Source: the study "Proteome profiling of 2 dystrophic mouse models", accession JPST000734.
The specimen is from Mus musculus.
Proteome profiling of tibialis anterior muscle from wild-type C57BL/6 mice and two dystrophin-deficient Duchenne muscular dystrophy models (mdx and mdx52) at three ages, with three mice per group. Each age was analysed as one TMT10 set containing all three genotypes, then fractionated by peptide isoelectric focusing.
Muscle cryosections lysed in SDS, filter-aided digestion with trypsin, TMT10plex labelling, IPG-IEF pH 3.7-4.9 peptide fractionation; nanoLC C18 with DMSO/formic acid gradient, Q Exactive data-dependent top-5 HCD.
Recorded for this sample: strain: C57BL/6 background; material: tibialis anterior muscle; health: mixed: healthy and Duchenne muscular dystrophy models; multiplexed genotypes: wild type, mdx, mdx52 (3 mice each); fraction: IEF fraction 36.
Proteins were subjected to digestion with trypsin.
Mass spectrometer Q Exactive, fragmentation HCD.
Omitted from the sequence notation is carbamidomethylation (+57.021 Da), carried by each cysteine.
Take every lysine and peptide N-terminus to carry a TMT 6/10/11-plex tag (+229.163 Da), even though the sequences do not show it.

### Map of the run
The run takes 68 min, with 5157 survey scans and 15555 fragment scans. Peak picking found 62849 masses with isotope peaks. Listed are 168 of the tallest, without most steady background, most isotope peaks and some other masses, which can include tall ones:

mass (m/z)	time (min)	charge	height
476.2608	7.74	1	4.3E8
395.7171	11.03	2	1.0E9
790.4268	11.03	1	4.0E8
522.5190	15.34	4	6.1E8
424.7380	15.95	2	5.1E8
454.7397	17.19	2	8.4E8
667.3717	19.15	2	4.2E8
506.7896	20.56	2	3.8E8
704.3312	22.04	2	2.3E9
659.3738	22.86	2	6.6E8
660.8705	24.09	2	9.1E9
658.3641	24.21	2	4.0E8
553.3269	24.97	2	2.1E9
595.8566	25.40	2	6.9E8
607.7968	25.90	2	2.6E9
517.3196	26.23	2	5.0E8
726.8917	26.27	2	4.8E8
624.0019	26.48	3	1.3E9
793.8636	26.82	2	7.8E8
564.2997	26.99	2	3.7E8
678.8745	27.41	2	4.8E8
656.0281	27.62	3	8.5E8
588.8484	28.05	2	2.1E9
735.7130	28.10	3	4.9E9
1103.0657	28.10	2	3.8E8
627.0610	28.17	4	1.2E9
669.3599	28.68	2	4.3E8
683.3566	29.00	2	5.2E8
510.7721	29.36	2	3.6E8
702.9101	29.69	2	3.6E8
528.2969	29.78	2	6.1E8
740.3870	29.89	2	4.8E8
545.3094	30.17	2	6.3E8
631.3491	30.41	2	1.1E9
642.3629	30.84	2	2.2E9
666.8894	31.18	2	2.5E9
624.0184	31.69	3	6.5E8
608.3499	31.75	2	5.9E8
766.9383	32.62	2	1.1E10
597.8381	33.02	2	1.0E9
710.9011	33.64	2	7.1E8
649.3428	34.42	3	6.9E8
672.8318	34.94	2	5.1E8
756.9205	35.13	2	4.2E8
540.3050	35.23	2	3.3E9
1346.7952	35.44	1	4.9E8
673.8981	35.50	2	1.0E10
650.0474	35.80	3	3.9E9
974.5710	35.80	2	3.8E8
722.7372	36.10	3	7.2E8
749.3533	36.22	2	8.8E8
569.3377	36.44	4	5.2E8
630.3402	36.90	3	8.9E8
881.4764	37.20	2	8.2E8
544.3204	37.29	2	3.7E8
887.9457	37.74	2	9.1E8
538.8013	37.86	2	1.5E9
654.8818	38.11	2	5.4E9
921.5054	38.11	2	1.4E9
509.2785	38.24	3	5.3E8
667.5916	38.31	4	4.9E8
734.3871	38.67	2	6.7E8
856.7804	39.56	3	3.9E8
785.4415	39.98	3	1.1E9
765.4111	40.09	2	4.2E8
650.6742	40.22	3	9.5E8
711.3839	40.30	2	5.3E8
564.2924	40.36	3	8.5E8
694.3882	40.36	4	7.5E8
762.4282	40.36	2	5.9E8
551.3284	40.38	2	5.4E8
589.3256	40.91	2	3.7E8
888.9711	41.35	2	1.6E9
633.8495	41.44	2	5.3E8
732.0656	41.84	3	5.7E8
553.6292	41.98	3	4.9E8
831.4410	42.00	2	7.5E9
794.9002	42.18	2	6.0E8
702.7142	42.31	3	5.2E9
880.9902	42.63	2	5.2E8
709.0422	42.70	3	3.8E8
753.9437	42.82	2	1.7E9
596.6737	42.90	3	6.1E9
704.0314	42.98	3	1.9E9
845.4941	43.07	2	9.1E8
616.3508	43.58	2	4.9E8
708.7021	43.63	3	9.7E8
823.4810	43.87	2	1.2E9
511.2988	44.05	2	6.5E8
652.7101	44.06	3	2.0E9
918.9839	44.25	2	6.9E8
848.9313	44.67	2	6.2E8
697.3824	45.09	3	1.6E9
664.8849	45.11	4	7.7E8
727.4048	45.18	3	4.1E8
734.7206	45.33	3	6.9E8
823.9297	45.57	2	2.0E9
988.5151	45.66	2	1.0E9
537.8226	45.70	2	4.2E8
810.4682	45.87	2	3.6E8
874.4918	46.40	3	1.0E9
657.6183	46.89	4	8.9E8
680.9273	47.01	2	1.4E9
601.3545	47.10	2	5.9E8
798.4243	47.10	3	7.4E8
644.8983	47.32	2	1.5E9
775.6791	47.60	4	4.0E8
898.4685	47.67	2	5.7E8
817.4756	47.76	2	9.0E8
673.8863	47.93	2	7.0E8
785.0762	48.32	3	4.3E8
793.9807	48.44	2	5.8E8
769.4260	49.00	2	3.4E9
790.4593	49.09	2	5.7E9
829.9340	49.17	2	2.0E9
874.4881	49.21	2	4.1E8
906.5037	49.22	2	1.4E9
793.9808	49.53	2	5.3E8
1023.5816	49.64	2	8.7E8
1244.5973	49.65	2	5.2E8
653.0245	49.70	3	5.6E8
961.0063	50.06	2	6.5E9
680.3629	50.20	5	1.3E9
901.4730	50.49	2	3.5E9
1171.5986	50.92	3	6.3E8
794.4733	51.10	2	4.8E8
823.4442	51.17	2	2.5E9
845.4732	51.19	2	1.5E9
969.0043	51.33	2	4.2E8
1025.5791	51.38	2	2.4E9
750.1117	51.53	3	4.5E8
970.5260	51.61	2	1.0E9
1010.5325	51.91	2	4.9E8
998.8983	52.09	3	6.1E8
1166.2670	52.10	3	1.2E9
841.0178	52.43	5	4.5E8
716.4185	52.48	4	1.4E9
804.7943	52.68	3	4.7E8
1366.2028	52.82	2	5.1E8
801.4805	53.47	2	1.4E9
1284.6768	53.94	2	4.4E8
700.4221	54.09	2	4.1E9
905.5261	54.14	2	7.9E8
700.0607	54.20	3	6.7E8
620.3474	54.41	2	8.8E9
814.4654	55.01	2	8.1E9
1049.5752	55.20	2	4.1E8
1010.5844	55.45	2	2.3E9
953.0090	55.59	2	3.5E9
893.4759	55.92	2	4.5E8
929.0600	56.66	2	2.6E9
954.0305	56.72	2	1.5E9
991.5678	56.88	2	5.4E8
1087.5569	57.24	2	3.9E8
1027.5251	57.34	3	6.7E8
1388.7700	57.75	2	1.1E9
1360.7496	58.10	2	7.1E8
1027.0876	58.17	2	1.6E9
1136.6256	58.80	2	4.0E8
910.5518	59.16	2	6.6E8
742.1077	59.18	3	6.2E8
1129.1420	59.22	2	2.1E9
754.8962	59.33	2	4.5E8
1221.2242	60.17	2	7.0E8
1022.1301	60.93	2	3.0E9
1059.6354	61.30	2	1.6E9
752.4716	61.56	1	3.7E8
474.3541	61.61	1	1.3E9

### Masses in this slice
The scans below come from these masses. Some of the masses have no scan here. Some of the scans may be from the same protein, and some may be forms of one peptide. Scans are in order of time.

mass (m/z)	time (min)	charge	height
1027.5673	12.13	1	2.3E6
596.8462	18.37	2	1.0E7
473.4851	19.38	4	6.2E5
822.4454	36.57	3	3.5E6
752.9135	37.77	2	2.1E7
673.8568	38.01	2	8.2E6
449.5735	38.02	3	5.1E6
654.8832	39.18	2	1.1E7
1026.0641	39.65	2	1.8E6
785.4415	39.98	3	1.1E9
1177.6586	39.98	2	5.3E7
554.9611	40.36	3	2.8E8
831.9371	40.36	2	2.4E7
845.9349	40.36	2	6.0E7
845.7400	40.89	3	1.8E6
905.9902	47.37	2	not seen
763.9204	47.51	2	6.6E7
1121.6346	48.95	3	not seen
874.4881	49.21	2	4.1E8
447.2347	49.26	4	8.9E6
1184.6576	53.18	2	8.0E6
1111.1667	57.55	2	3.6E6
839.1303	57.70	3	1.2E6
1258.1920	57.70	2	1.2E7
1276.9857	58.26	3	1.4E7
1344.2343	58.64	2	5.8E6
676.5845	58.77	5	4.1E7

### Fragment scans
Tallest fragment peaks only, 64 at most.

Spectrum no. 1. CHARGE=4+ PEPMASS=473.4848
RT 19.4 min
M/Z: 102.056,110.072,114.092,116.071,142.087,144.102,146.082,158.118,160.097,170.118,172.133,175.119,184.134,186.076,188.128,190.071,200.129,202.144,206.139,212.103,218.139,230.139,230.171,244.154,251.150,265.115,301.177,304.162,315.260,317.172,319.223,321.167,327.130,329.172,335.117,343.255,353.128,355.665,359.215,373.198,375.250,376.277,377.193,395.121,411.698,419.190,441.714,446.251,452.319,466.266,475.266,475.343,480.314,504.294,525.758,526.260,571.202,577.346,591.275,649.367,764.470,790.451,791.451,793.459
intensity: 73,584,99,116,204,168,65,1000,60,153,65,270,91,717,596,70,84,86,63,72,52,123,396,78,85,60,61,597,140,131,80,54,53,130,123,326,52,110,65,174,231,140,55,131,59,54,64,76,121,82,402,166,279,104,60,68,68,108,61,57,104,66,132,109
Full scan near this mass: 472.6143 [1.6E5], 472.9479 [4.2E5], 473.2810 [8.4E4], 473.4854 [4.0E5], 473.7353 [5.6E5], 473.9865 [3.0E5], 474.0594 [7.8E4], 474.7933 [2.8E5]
Fragment assignments: 304.162 is y2; 110.072 is H immonium; 230.171 is intact tag; 343.255 is b1; 480.314 is b2; 175.119 is y1; 315.260 is a1; 452.319 is a2; 355.665 is y6-H2O^2; 102.056 is E immonium; 526.260 is b7^2 13C; 571.202 is int. PNDED; 591.275 is y5; 525.758 is b7^2; 419.190 is y3; 327.130 is int. PND
Hits: {"LHPNDEDIHTAN(+0.98)ER": "very high"}

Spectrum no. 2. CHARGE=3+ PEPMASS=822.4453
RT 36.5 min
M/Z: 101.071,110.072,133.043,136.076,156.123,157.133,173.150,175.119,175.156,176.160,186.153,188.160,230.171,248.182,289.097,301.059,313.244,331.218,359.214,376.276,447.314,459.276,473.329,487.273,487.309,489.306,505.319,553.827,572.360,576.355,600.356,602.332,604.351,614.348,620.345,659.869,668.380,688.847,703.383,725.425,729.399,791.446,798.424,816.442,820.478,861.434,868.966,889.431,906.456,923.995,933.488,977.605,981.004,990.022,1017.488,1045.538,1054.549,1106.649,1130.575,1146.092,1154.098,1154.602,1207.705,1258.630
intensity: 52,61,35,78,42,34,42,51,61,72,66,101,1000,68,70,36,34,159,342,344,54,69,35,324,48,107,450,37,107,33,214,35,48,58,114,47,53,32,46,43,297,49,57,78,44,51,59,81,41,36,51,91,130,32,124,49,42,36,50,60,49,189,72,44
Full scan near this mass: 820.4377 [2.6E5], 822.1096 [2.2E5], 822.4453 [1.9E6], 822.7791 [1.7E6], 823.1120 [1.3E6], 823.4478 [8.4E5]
Fragment assignments: 230.171 is intact tag; 505.319 is y2; 376.276 is y1; 359.214 is b1; 487.273 is b2; 729.399 is b4; 600.356 is b3; 331.218 is a1; 981.004 is b12^2; 1017.488 is b6; 620.345 is y3; 572.360 is a3; 489.306 is y4^2; 977.605 is y4; 889.431 is b5; 816.442 is p-H2O^3; 1207.705 is y6; 289.097 is int. CQ; 459.276 is a2; 868.966 is y10^2; 668.380 is y7^2; 101.071 is Q immonium; 861.434 is a5; 933.488 is y11^2; 1130.575 is b7; 1045.538 is b13^2; 487.309 is y2-H2O; 604.351 is y6^2; 659.869 is y7-NH3^2; 703.383 is int. TEKD; 1258.630 is b8; 553.827 is y5^2; 1106.649 is y5; 133.043 is C(cam) immonium; 602.332 is y3-H2O; 990.022 is y12^2
Hits: {"EQLECQLQTEKDEK": "very high"}

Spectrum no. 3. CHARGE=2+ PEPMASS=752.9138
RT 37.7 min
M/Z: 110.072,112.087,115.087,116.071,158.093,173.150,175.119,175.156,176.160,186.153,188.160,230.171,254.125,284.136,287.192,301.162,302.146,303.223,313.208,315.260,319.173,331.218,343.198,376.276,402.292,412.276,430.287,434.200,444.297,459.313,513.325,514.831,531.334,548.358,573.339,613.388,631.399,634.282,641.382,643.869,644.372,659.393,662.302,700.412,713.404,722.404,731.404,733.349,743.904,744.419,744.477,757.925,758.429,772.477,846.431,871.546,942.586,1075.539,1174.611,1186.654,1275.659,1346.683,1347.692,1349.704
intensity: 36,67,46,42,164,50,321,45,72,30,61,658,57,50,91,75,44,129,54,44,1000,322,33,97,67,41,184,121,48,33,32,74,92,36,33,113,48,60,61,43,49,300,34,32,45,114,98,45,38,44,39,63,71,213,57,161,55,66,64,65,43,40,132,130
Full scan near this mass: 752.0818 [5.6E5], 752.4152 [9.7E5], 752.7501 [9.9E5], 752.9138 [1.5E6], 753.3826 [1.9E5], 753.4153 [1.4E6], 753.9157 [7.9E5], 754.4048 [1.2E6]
Fragment assignments: 319.173 is y3; 230.171 is intact tag; 331.218 is b1; 175.119 is y1; 659.393 is b4; 772.477 is b5; 430.287 is b2; 158.093 is y1-NH3; 871.546 is b6; 303.223 is a1; 434.200 is y4; 531.334 is b3; 301.162 is y3-H2O; 402.292 is a2; 112.087 is R-NH3 immonium; 1075.539 is y10; 1186.654 is b9; 1174.611 is y11; 641.382 is b4-H2O; 634.282 is y6; 846.431 is y8; 942.586 is b7; 631.399 is a4; 733.349 is y7; 302.146 is y3-NH3; 412.276 is b2-H2O; 743.904 is p-H2O^2; 343.198 is int. TQL; 513.325 is b3-H2O
Hits: {"TVTQLVAEDGSR": "very high"}

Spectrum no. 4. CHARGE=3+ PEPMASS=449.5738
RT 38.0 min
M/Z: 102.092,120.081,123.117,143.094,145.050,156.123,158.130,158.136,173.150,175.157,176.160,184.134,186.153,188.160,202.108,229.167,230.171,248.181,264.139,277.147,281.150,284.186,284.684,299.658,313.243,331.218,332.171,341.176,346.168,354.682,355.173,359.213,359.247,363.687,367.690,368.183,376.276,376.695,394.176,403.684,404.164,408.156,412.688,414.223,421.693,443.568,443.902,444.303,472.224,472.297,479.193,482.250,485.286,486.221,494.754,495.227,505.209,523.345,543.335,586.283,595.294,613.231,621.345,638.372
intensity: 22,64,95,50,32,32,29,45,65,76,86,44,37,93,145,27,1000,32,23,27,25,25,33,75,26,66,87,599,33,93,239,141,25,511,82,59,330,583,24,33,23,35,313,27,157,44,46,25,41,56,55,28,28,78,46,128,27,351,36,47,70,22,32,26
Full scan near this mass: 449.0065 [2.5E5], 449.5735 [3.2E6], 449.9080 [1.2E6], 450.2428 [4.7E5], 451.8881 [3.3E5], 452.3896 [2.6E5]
Fragment assignments: 230.171 is intact tag; 523.345 is y2; 376.276 is y1; 359.213 is b1; 331.218 is a1; 120.081 is F immonium; 472.297 is b2; 494.754 is y6^2; 443.902 is p-NH3^3; 443.568 is p-H2O^3; 543.335 is b3; 359.247 is y1-NH3; 444.303 is a2; 394.176 is y4-NH3^2
Hits: {"EIAQDFK with a calcium ion in place of two protons (+37.947 Da) (unlocalised)": "high"}

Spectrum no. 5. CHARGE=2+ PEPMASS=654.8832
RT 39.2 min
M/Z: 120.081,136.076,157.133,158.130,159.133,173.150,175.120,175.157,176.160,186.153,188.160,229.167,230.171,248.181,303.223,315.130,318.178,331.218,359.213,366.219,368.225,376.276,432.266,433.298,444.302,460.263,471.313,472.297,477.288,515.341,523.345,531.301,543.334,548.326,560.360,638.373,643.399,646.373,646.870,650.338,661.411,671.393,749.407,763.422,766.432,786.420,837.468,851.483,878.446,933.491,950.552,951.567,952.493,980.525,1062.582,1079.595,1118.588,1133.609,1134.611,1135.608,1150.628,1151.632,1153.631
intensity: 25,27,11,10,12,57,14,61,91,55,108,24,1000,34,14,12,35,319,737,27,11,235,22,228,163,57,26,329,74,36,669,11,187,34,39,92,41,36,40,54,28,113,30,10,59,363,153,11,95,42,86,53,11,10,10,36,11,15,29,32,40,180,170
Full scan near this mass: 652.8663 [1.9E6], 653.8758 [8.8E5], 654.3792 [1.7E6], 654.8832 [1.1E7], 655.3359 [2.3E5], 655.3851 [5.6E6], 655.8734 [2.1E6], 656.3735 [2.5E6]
Against scan 4, this peptide measures about 37.95 Da lighter. The peaks in common include that scan's b1, b2, b3, y1 and y2.
Fragment assignments: 230.171 is intact tag; 359.213 is b1; 523.345 is y2; 786.420 is b5; 472.297 is b2; 331.218 is a1; 376.276 is y1; 543.334 is b3; 444.302 is a2; 837.468 is y5; 671.393 is b4; 638.373 is y3; 950.552 is y6; 766.432 is y4; 933.491 is b6; 643.399 is a4; 646.870 is p-NH3^2 13C; 646.373 is p-NH3^2; 515.341 is a3; 749.407 is y4-NH3; 120.081 is F immonium; 315.130 is int. AQD
Hits: {"EIAQDFK": "very high"}

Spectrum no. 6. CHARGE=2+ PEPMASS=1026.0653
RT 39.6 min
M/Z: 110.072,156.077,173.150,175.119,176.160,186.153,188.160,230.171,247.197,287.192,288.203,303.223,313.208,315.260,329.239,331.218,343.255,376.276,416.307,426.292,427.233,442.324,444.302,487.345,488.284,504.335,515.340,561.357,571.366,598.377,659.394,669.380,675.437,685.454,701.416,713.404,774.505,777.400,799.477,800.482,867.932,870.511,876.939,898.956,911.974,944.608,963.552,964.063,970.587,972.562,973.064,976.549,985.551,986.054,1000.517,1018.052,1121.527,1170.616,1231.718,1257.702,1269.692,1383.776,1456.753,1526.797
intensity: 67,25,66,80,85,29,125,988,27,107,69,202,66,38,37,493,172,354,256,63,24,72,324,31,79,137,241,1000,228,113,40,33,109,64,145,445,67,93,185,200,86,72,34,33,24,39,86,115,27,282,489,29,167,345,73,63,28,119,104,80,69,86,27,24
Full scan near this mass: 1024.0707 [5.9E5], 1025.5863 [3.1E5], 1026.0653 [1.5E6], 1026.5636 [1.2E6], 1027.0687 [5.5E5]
Fragment assignments: 230.171 is intact tag; 331.218 is b1; 713.404 is b5-CH4SO; 376.276 is y1; 444.302 is b2; 416.307 is a2; 515.340 is b3; 303.223 is a1; 800.482 is y5-NH3; 701.416 is y4-NH3; 1170.616 is b10-CH4SO; 598.377 is b4-CH4SO; 777.400 is b5; 1257.702 is y10-NH3; 1000.517 is b8-CH4SO; 1269.692 is b11-CH4SO; 426.292 is b2-H2O; 487.345 is a3; 1121.527 is b9; 970.587 is y7-NH3
Hits: {"TIAM(+15.99)DGTEGLVRGQ(+0.98)K": "high"}

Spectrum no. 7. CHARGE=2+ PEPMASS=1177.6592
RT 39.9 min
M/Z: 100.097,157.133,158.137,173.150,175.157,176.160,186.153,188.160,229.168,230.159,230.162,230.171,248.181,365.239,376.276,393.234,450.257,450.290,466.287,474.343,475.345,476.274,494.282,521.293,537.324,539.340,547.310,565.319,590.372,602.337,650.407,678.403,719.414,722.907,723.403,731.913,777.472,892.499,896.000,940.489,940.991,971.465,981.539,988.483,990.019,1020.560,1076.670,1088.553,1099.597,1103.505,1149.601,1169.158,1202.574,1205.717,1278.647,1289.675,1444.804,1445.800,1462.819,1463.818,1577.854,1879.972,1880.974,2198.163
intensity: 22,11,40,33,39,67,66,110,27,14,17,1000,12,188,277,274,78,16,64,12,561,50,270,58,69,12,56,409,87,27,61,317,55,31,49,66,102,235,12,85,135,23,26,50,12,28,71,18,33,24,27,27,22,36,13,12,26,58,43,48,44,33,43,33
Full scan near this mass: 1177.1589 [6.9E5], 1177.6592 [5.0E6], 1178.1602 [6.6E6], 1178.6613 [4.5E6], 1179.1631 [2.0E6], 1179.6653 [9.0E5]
Fragment assignments: 230.171 is intact tag; 475.345 is y2; 565.319 is b3; 678.403 is b4; 376.276 is y1; 393.234 is b1; 494.282 is b2; 892.499 is b6; 365.239 is a1; 940.991 is b12^2 13C; 777.472 is b5; 590.372 is y3; 940.489 is b12^2; 1076.670 is y5; 537.324 is a3; 731.913 is y8^2; 466.287 is a2; 650.407 is a4; 1445.800 is y8-NH3; 547.310 is b3-H2O; 719.414 is y4; 476.274 is b2-H2O; 723.403 is y8-NH3^2; 1463.818 is y8 13C; 1577.854 is y9; 1880.974 is b12 13C; 1462.819 is y8; 1205.717 is y6; 1879.972 is b12; 722.907 is y8-H2O^2; 1020.560 is b7; 602.337 is int. KED; 1149.601 is b8; 1444.804 is y8-H2O; 981.539 is y13^2; 1278.647 is b9; 990.019 is b13^2
Hits: {"YTALVDQEEKEDVK": "very high"}

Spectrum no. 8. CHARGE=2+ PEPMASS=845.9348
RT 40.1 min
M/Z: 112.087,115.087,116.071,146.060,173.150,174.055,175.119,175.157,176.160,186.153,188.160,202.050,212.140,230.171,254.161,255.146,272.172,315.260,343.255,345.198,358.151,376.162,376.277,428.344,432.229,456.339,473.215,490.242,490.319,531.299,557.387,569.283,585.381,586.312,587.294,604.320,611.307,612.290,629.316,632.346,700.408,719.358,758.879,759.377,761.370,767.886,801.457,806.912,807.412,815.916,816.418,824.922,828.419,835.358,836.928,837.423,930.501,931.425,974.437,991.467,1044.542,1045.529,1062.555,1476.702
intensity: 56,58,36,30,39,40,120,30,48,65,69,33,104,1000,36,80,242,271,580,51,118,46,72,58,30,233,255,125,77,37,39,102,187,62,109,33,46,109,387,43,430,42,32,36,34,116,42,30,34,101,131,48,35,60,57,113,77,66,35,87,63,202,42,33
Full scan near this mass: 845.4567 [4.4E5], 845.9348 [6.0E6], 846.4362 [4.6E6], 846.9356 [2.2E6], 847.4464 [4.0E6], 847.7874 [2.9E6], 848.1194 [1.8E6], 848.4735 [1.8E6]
Fragment assignments: 230.171 is intact tag; 343.255 is b1; 700.408 is b4; 629.316 is y4-NH3; 315.260 is a1; 272.172 is y2; 456.339 is b2; 1045.529 is b7; 585.381 is b3; 175.119 is y1; 837.423 is p-NH3^2; 991.467 is y7; 255.146 is y2-NH3; 930.501 is b6; 428.344 is a2; 836.928 is p-H2O^2; 112.087 is R-NH3 immonium; 801.457 is b5; 557.387 is a3; 254.161 is y2-H2O; 759.377 is b10^2 13C; 974.437 is y7-NH3; 761.370 is y5; 758.879 is b10^2
Hits: {"LIEDTEDW(+31.99)RPR": "moderate", "LIEDTEDRW(+31.99)PR": "very low"}

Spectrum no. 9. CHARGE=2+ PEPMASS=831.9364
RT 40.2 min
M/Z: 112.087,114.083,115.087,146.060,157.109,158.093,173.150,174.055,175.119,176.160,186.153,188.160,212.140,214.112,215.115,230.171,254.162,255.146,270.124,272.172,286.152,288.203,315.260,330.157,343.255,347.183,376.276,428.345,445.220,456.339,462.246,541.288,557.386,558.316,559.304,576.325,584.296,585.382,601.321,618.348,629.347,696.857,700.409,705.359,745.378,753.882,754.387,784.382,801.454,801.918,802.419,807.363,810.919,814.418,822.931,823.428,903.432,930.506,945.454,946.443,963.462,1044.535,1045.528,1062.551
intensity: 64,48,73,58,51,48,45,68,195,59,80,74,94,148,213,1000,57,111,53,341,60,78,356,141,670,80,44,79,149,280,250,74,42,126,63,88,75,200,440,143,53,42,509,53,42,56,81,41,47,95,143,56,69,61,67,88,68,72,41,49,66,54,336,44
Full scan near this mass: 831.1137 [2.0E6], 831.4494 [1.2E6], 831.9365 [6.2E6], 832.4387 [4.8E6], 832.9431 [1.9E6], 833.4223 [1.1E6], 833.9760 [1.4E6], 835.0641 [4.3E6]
Fragment assignments: 230.171 is intact tag; 343.255 is b1; 700.409 is b4; 601.321 is y4-NH3; 315.260 is a1; 272.172 is y2; 1045.528 is b7; 456.339 is b2; 585.382 is b3; 175.119 is y1; 618.348 is y4; 255.146 is y2-NH3; 823.428 is p-NH3^2; 347.183 is int. W(+3.99)R; 428.345 is a2; 930.506 is b6; 822.931 is p-H2O^2; 963.462 is y7; 112.087 is R-NH3 immonium; 254.162 is y2-H2O; 157.109 is y1-H2O; 946.443 is y7-NH3; 158.093 is y1-NH3; 801.454 is b5; 557.386 is a3; 945.454 is y7-H2O
Hits: {"LIEDTEDW(+3.99)RPR": "high"}

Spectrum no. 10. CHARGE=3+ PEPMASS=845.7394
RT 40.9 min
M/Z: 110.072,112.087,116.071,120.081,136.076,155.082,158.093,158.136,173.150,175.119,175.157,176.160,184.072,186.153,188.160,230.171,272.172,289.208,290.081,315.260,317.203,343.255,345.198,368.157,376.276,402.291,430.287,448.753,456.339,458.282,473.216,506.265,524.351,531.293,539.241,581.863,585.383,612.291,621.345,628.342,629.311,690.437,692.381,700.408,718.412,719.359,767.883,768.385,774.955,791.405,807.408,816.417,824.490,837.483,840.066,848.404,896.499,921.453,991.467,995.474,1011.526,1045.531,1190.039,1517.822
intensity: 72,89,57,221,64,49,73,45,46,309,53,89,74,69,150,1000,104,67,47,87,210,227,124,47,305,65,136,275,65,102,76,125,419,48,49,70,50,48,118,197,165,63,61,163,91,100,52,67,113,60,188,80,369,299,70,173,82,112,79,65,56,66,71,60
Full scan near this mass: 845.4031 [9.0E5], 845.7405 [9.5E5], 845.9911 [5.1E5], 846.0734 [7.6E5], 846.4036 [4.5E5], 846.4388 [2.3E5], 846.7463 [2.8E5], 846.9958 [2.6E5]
Fragment assignments: 230.171 is intact tag; 175.119 is y1; 448.753 is y5^2; 120.081 is F immonium; 317.203 is b1; 848.404 is b5; 430.287 is b2; 506.265 is y6^2; 719.359 is b4; 112.087 is R-NH3 immonium; 896.499 is y5; 158.093 is y1-NH3; 840.066 is p-NH3^3; 289.208 is a1; 402.291 is a2; 995.474 is b6; 1011.526 is y6; 539.241 is y4
Hits: {"SICEEFSQQADDKGCFR": "very high"}

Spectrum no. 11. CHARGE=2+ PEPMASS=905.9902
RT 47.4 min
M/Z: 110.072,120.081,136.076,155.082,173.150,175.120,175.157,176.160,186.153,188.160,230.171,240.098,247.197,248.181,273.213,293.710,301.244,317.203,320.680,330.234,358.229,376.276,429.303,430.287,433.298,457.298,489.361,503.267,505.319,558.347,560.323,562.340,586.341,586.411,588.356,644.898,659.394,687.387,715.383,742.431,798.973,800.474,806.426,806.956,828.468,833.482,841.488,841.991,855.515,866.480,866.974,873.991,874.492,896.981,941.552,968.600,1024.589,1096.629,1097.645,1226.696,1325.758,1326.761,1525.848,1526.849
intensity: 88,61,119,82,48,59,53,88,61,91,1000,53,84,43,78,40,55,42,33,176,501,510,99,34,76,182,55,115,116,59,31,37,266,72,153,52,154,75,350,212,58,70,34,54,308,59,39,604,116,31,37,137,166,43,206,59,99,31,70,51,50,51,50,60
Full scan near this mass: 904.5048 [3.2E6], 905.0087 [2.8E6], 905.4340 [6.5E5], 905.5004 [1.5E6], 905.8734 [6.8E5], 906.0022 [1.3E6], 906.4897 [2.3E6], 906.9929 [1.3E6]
Fragment assignments: 230.171 is intact tag; 376.276 is y1; 358.229 is b1; 715.383 is b4; 828.468 is b5; 586.341 is b3; 941.552 is b6; 457.298 is b2; 330.234 is a1; 874.492 is p-CH4SO^2 13C; 659.394 is y4-CH4SO; 588.356 is y3-CH4SO; 873.991 is p-CH4SO^2; 505.319 is y2; 429.303 is a2; 1024.589 is b7-CH4SO; 687.387 is a4; 800.474 is a5; 558.347 is a3; 896.981 is p-H2O^2; 806.426 is y5-CH4SO
Hits: {"QVEELLM(+15.99)AM(+15.99)EK": "very high"}

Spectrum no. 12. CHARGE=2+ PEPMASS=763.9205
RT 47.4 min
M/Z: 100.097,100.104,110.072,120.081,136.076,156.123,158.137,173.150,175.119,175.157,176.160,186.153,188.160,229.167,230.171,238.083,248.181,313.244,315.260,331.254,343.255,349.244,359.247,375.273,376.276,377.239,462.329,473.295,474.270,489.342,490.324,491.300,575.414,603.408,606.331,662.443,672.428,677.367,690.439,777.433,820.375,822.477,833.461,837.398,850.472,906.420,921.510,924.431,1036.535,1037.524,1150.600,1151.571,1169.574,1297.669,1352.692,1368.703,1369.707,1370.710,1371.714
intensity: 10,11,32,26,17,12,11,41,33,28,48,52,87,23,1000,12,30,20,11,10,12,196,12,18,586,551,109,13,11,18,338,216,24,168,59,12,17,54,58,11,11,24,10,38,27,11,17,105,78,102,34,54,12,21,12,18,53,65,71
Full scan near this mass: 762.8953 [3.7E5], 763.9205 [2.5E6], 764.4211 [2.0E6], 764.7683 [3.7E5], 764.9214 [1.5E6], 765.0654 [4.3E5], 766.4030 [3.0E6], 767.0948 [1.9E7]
Fragment assignments: 230.171 is intact tag; 376.276 is y1; 377.239 is b1; 490.324 is b2; 491.300 is y2; 349.244 is a1; 603.408 is b3; 462.329 is a2; 924.431 is y6; 1037.524 is y7; 1036.535 is b7; 606.331 is y3; 690.439 is b4; 677.367 is y4; 1151.571 is b8; 837.398 is y5; 1150.600 is y8; 850.472 is b5; 120.081 is F immonium; 822.477 is a5; 575.414 is a3; 672.428 is b4-H2O; 921.510 is b6; 473.295 is y2-H2O; 359.247 is y1-NH3; 662.443 is a4; 820.375 is y5-NH3; 906.420 is y6-H2O
Hits: {"FILSCADDK": "very high"}

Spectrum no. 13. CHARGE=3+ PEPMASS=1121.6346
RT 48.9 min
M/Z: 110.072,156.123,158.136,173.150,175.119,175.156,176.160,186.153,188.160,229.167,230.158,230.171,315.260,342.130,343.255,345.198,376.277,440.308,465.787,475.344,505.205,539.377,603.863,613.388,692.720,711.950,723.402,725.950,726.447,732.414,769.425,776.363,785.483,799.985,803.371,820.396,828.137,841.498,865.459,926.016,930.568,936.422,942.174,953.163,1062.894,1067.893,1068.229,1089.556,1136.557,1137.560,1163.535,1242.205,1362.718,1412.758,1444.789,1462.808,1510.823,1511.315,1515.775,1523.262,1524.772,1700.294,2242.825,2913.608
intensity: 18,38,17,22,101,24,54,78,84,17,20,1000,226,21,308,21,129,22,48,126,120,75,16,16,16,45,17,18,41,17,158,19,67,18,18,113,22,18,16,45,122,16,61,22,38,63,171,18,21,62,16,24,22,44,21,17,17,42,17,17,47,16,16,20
Relative to scan 7, this peptide measures about 1008.58 Da heavier. Recurring here: that scan's y1 and y2. Shifted by that mass, divided by the ion's charge: that scan's b12^2 to 1444.789 (b19^2 here).
Fragment assignments: 230.171 is intact tag; 343.255 is b1; 315.260 is a1; 376.277 is y1; 475.344 is y2; 539.377 is b3; 942.174 is y18^3; 1412.758 is y18^2; 1511.315 is y20^2 13C; 1242.205 is y15^2; 440.308 is b2; 342.130 is int. PED; 1444.789 is b19^2; 1510.823 is y20^2; 723.402 is y8-H2O^2
Hits: {"IPVPEDKYTALVDQ(+0.98)EEKEDVK": "low"}

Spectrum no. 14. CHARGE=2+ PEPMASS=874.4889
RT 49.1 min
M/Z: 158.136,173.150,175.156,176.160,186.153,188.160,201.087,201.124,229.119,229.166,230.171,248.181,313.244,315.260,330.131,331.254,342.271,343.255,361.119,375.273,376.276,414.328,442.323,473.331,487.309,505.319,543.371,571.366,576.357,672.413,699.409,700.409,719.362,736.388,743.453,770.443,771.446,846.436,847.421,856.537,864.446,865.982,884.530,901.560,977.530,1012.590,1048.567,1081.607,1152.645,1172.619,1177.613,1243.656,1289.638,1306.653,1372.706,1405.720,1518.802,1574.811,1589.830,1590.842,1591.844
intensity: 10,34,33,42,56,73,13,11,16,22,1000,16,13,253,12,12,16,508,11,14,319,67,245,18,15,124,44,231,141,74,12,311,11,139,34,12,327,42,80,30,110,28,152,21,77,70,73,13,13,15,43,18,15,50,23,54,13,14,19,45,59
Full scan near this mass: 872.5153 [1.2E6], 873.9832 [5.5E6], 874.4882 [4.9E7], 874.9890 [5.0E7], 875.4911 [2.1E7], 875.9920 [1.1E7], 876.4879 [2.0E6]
Fragment assignments: 230.171 is intact tag; 343.255 is b1; 771.446 is b5; 376.276 is y1; 700.409 is b4; 315.260 is a1; 442.323 is b2; 571.366 is b3; 884.530 is b6; 576.357 is y3; 736.388 is y4; 505.319 is y2; 864.446 is y5; 847.421 is y5-NH3; 977.530 is y6; 672.413 is a4; 1048.567 is y7; 1012.590 is b7; 414.328 is a2; 1405.720 is y10; 1306.653 is y9; 543.371 is a3; 1177.613 is y8; 846.436 is y5-H2O; 743.453 is a5; 856.537 is a6; 865.982 is p-NH3^2; 1372.706 is b10; 1243.656 is b9; 229.119 is int. VE; 487.309 is y2-H2O; 1289.638 is y9-NH3; 1172.619 is b8; 201.087 is int. EA; 330.131 is int. EEA; 719.362 is y4-NH3; 361.119 is int. CAE; 201.124 is int. VE-CO
Hits: {"LVEEAIQCAEK": "very high"}

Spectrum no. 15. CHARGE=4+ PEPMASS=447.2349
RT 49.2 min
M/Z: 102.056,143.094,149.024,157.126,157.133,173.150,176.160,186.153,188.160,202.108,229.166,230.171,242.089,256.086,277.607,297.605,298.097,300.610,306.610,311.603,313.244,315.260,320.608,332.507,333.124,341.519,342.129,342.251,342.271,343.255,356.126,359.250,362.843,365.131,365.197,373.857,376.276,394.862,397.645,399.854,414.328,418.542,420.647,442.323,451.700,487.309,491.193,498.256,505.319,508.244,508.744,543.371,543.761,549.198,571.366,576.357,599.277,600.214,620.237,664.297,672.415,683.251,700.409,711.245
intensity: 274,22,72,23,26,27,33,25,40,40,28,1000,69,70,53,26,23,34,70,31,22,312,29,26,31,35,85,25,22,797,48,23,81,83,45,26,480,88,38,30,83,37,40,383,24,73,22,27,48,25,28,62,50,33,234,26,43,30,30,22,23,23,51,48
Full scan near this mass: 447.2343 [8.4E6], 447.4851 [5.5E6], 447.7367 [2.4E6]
Fragment assignments: none
Hits: none found

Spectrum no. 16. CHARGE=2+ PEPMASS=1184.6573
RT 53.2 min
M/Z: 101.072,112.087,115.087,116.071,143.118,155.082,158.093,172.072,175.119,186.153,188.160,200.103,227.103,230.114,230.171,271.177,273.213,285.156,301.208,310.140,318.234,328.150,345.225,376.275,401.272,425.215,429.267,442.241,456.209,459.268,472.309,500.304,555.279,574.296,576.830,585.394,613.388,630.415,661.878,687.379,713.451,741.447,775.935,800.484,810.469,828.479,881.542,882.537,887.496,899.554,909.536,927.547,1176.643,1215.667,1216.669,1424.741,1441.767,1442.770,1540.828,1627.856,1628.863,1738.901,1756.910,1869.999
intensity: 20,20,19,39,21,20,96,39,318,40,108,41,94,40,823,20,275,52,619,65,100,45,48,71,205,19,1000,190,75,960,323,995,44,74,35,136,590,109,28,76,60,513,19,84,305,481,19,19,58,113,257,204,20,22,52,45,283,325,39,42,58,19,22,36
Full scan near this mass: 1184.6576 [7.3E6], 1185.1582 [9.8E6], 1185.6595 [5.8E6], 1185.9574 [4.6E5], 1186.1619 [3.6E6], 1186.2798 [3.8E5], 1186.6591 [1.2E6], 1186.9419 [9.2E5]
Fragment assignments: 429.267 is b2; 500.304 is b3; 459.268 is y4; 230.171 is intact tag; 301.208 is b1; 613.388 is b4; 741.447 is b5; 828.479 is b6; 1442.770 is y13 13C; 472.309 is a3; 175.119 is y1; 810.469 is b6-H2O; 1441.767 is y13; 273.213 is a1; 909.536 is b7-H2O; 401.272 is a2; 927.547 is b7; 442.241 is y4-NH3; 585.394 is a4; 899.554 is a7; 158.093 is y1-NH3; 227.103 is int. PE; 800.484 is a6; 687.379 is y6; 456.209 is int. PETQ; 574.296 is y5; 310.140 is int. PET-H2O; 713.451 is a5; 1628.863 is y15 13C; 887.496 is y8; 285.156 is int. NGL; 345.225 is y3; 1424.741 is y13-NH3; 328.150 is int. PET; 555.279 is int. PETQV; 1627.856 is y15; 200.103 is int. QA; 230.114 is int. TQ; 1540.828 is y14; 172.072 is int. NG; 1215.667 is y11; 101.072 is Q immonium; 112.087 is R-NH3 immonium; 271.177 is y2-NH3; 1738.901 is y16-NH3
Hits: {"AQALQSVPETQVSILDNGLR": "very high"}

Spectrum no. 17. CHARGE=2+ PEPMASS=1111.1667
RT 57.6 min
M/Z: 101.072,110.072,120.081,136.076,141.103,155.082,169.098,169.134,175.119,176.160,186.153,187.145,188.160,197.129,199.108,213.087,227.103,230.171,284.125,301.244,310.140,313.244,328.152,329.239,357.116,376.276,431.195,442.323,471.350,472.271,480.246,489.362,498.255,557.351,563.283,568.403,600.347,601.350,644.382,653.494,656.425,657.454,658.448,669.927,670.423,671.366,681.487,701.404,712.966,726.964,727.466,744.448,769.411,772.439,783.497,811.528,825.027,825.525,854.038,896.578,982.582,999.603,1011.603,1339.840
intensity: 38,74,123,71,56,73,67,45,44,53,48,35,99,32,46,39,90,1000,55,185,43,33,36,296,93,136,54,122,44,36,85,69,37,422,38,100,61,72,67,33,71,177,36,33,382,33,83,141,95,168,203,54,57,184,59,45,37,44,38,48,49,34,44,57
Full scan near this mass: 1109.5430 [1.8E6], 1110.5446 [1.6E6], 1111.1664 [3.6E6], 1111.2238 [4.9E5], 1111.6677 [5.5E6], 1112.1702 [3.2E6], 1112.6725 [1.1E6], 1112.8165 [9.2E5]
Fragment assignments: 230.171 is intact tag; 557.351 is b3; 670.423 is b9^2; 329.239 is b1; 727.466 is b10^2 13C; 301.244 is a1; 772.439 is b6; 726.964 is b10^2; 701.404 is b5; 442.323 is b2; 568.403 is int. PIK; 480.246 is int. PVGPE; 681.487 is int. PIKI; 644.382 is b4; 1339.840 is b9; 769.411 is y8; 284.125 is int. GPE; 744.448 is a6; 982.582 is b8; 825.525 is b12^2 13C; 310.140 is int. PET-H2O; 498.255 is y5-H2O; 825.027 is b12^2; 328.152 is int. PET
Hits: {"VLDSGAPIKIPVGPETLG": "very high"}

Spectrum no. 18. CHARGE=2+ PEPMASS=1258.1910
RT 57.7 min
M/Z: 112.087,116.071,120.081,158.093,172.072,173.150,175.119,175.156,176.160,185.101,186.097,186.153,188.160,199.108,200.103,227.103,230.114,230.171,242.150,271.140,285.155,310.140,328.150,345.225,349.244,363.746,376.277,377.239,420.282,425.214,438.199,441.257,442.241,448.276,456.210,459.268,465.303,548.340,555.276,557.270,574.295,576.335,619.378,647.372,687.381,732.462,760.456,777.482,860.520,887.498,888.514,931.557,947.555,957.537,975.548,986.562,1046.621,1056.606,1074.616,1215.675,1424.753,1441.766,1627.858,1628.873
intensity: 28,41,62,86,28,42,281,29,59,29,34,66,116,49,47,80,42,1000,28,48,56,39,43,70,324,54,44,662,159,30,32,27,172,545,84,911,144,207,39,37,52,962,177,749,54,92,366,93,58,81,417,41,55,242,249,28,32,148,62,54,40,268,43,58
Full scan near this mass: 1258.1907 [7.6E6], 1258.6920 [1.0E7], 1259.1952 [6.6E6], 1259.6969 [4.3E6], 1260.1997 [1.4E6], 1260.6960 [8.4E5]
Against scan 16, this peptide measures about 147.07 Da heavier. The peaks in common include scan 16's y3, y4, y5, y6, y8, y11, y13 and y15. Moved by the same mass: that scan's b1 to 448.276 (b2 here), b2 to 576.335 (b3 here), b3 to 647.372 (b4 here), b4 to 760.456 (b5 here), b5 to 888.514 (b6 here).
Fragment assignments: 230.171 is intact tag; 576.335 is b3; 459.268 is y4; 647.372 is b4; 377.239 is b1; 448.276 is b2; 888.514 is b6; 760.456 is b5; 349.244 is a1; 175.119 is y1; 1441.766 is y13; 975.548 is b7; 957.537 is b7-H2O; 548.340 is a3; 619.378 is a4; 442.241 is y4-NH3; 420.282 is a2; 1056.606 is b8-H2O; 732.462 is a5; 158.093 is y1-NH3; 456.210 is int. PETQ; 887.498 is y8; 227.103 is int. PE; 345.225 is y3; 120.081 is F immonium; 1074.616 is b8; 860.520 is a6; 1628.873 is b13; 285.155 is int. NGL; 947.555 is a7; 1215.675 is y11; 687.381 is y6; 574.295 is y5; 199.108 is int. PE-CO; 271.140 is int. AQA; 200.103 is int. AQ; 1627.858 is y15; 328.150 is int. PET; 230.114 is int. TQ; 555.276 is int. PETQV; 310.140 is int. PET-H2O; 557.270 is y5-NH3; 1046.621 is a8; 112.087 is R-NH3 immonium; 172.072 is int. NG; 242.150 is int. LQ; 986.562 is y9; 441.257 is y4-H2O
Hits: {"FAQALQSVPETQVSILDNGLR": "very high"}

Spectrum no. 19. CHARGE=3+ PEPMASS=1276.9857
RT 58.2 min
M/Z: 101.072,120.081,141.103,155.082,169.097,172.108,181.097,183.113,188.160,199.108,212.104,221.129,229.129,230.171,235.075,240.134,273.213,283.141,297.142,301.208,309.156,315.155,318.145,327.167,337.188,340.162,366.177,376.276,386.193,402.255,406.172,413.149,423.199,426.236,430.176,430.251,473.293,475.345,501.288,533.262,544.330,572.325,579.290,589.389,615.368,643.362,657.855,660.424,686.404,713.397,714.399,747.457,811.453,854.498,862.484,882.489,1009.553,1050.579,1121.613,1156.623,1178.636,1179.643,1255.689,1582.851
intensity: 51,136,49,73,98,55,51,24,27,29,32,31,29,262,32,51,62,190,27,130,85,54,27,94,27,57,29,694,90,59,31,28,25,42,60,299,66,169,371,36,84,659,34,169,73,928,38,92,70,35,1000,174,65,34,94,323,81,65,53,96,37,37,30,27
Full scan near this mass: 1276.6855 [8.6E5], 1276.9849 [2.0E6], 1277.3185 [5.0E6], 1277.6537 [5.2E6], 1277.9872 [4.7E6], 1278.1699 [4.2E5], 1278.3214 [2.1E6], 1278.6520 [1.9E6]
Fragment assignments: 714.399 is b6; 643.362 is b5; 376.276 is y1; 572.325 is b4; 501.288 is b3; 882.489 is b8; 430.251 is b2; 230.171 is intact tag; 747.457 is y5; 475.345 is y2; 589.389 is y3; 120.081 is F immonium; 301.208 is b1; 169.097 is int. AP; 1156.623 is y8; 862.484 is y6; 327.167 is int. PTQ; 660.424 is y4; 309.156 is int. PTQ-H2O; 544.330 is a4; 1009.553 is y7; 615.368 is a5; 686.404 is a6; 473.293 is a3; 1050.579 is b10; 811.453 is b7; 273.213 is a1; 430.176 is int. P(+15.99)GQM; 402.255 is a2; 1121.613 is b11; 181.097 is int. PT-H2O; 240.134 is int. AAP; 101.072 is Q immonium; 141.103 is int. AP-CO; 426.236 is int. PTQV; 1179.643 is b12 13C; 1178.636 is b12; 854.498 is a8; 1255.689 is y9; 199.108 is int. PT; 337.188 is int. APAP
Hits: {"AEAAAAPAPAAGP(+15.99)GQMSFTFASPTQVFFDSANVK": "moderate", "AEAAAAPAPAAGPGQM(+15.99)SFTFASPTQVFFDSANVK": "very low"}

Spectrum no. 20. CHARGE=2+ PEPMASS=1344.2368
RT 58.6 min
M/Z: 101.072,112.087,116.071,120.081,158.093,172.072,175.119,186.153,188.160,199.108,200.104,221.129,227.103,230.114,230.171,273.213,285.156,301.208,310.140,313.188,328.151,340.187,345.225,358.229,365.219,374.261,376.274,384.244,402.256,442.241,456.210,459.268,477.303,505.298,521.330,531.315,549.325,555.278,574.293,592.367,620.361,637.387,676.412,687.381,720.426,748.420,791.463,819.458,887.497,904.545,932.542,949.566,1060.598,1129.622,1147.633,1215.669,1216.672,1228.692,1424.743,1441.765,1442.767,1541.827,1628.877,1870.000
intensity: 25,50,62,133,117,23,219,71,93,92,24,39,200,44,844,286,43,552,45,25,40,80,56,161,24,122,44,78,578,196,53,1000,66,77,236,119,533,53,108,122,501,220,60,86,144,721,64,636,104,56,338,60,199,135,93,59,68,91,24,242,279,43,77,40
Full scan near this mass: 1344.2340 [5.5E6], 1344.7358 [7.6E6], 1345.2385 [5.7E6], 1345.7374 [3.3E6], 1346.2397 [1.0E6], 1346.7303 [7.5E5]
Against scan 18, the neutral mass is about 172.09 Da heavier. Recurring here: that scan's y1, y3, y4, y5, y6, y8, y11 and y13. Moved by the same mass: scan 18's b1 to 549.325 (b3 here), b2 to 620.361 (b4 here), b3 to 748.420 (b5 here), b4 to 819.458 (b6 here), b5 to 932.542 (b7 here).
Fragment assignments: 459.268 is y4; 230.171 is intact tag; 748.420 is b5; 819.458 is b6; 402.256 is b2; 301.208 is b1; 549.325 is b3; 620.361 is b4; 932.542 is b7; 273.213 is a1; 1442.767 is y13 13C; 1441.765 is y13; 521.330 is a3; 175.119 is y1; 227.103 is int. PE; 1060.598 is b8; 442.241 is y4-NH3; 720.426 is a5; 1129.622 is b9-H2O; 120.081 is F immonium; 592.367 is a4; 374.261 is a2; 531.315 is b3-H2O; 158.093 is y1-NH3; 574.293 is y5; 887.497 is y8; 1147.633 is b9; 199.108 is int. PE-CO; 1228.692 is b10-H2O; 687.381 is y6; 384.244 is b2-H2O; 1216.672 is y11 13C; 791.463 is a6; 1215.669 is y11; 345.225 is y3; 904.545 is a7; 456.210 is int. PETQ; 555.278 is int. PETQV; 112.087 is R-NH3 immonium; 310.140 is int. PET-H2O; 230.114 is int. TQ; 285.156 is int. NGL; 1870.000 is b16-H2O; 328.151 is int. PET; 313.188 is int. QAL; 101.072 is Q immonium; 1424.743 is y13-NH3; 200.104 is int. AQ; 172.072 is int. NG
Hits: {"ATFAQALQSVPETQVSILDNGLR": "very high"}

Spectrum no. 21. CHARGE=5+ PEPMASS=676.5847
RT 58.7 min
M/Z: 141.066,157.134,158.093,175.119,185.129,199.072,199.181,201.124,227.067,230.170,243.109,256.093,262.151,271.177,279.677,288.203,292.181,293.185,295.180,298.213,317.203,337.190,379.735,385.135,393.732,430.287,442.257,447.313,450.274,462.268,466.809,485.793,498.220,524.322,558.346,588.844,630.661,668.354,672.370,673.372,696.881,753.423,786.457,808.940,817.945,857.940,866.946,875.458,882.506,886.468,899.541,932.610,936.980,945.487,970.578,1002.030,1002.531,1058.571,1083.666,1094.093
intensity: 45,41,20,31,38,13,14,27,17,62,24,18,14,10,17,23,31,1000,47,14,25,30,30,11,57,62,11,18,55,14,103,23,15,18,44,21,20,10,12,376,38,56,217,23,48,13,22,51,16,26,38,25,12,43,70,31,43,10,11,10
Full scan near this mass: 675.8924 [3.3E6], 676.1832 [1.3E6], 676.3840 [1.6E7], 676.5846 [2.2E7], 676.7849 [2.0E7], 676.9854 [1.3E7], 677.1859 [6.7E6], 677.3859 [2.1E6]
Fragment assignments: 673.372 is b4; 786.457 is b5; 970.578 is b7; 430.287 is b2; 230.170 is intact tag; 558.346 is b3; 899.541 is b6; 175.119 is y1; 317.203 is b1; 158.093 is y1-NH3; 298.213 is int. IIA; 1083.666 is b8
Hits: {"SLQDIIAILGM(+15.99)DELSEEDKLTVSRAR at M+2": "high"}

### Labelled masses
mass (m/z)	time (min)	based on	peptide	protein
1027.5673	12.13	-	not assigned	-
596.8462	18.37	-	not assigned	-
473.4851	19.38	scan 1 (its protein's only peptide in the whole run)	LHPNDEDIHTAN(+0.98)ER	Asl (rests on one peptide)
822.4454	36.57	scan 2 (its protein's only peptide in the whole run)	EQLECQLQTEKDEK	Tax1bp1 (rests on one peptide)
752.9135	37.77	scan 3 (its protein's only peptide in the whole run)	TVTQLVAEDGSR	Trabd (rests on one peptide)
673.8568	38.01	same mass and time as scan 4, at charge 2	EIAQDFK, carrying a calcium ion in place of two protons (+37.947 Da) at an undetermined site	H3-3a (or a close relative)
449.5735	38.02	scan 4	EIAQDFK plus a calcium ion in place of two protons (+37.947 Da), site not determined	H3-3a (or a close relative)
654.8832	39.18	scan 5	EIAQDFK	H3-3a (or a close relative)
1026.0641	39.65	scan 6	TIAM(+15.99)DGTEGLVRGQ(+0.98)K	Atp5f1b
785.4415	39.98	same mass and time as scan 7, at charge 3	YTALVDQEEKEDVK	Atp5pd
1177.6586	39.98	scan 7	YTALVDQEEKEDVK	Atp5pd
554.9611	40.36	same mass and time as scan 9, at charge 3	LIEDTEDW(+3.99)RPR	Pdlim5
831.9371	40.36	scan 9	LIEDTEDW(+3.99)RPR	Pdlim5
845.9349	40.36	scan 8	LIEDTEDW(+31.99)RPR (uncertain)	Pdlim5, if the peptide is right
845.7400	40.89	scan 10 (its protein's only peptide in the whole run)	SICEEFSQQADDKGCFR	Pzp (rests on one peptide)
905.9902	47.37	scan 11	QVEELLM(+15.99)AM(+15.99)EK	Erc1
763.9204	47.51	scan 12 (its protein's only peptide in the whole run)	FILSCADDK	Pafah1b1 (rests on one peptide)
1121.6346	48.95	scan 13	IPVPEDKYTALVDQ(+0.98)EEKEDVK (uncertain)	Atp5pd, if the peptide is right
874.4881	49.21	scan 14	LVEEAIQCAEK	Echs1
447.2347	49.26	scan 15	not assigned	-
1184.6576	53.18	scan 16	AQALQSVPETQVSILDNGLR	Uqcrc1
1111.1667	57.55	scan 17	VLDSGAPIKIPVGPETLG	Atp5f1b
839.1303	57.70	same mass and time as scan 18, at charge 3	FAQALQSVPETQVSILDNGLR	Uqcrc1
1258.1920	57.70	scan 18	FAQALQSVPETQVSILDNGLR	Uqcrc1
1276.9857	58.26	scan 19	AEAAAAPAPAAGP(+15.99)GQMSFTFASPTQVFFDSANVK (site uncertain)	Atp5f1d
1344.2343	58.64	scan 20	ATFAQALQSVPETQVSILDNGLR	Uqcrc1
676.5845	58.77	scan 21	SLQDIIAILGM(+15.99)DELSEEDKLTVSRAR at M+2	Atp5f1b

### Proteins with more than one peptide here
- Scans 6, 17 and 21: 3 peptides of ATP synthase F(1) complex catalytic subunit beta, mitochondrial (Atp5f1b, P56480). These scans cover residues 110-142 and 433-458 of its 529 residues.
- Scans 16, 18 and 20: 3 peptides of Cytochrome b-c1 complex subunit 1, mitochondrial (Uqcrc1, Q9CZ13). These scans cover residues 36-58 of its 480 residues.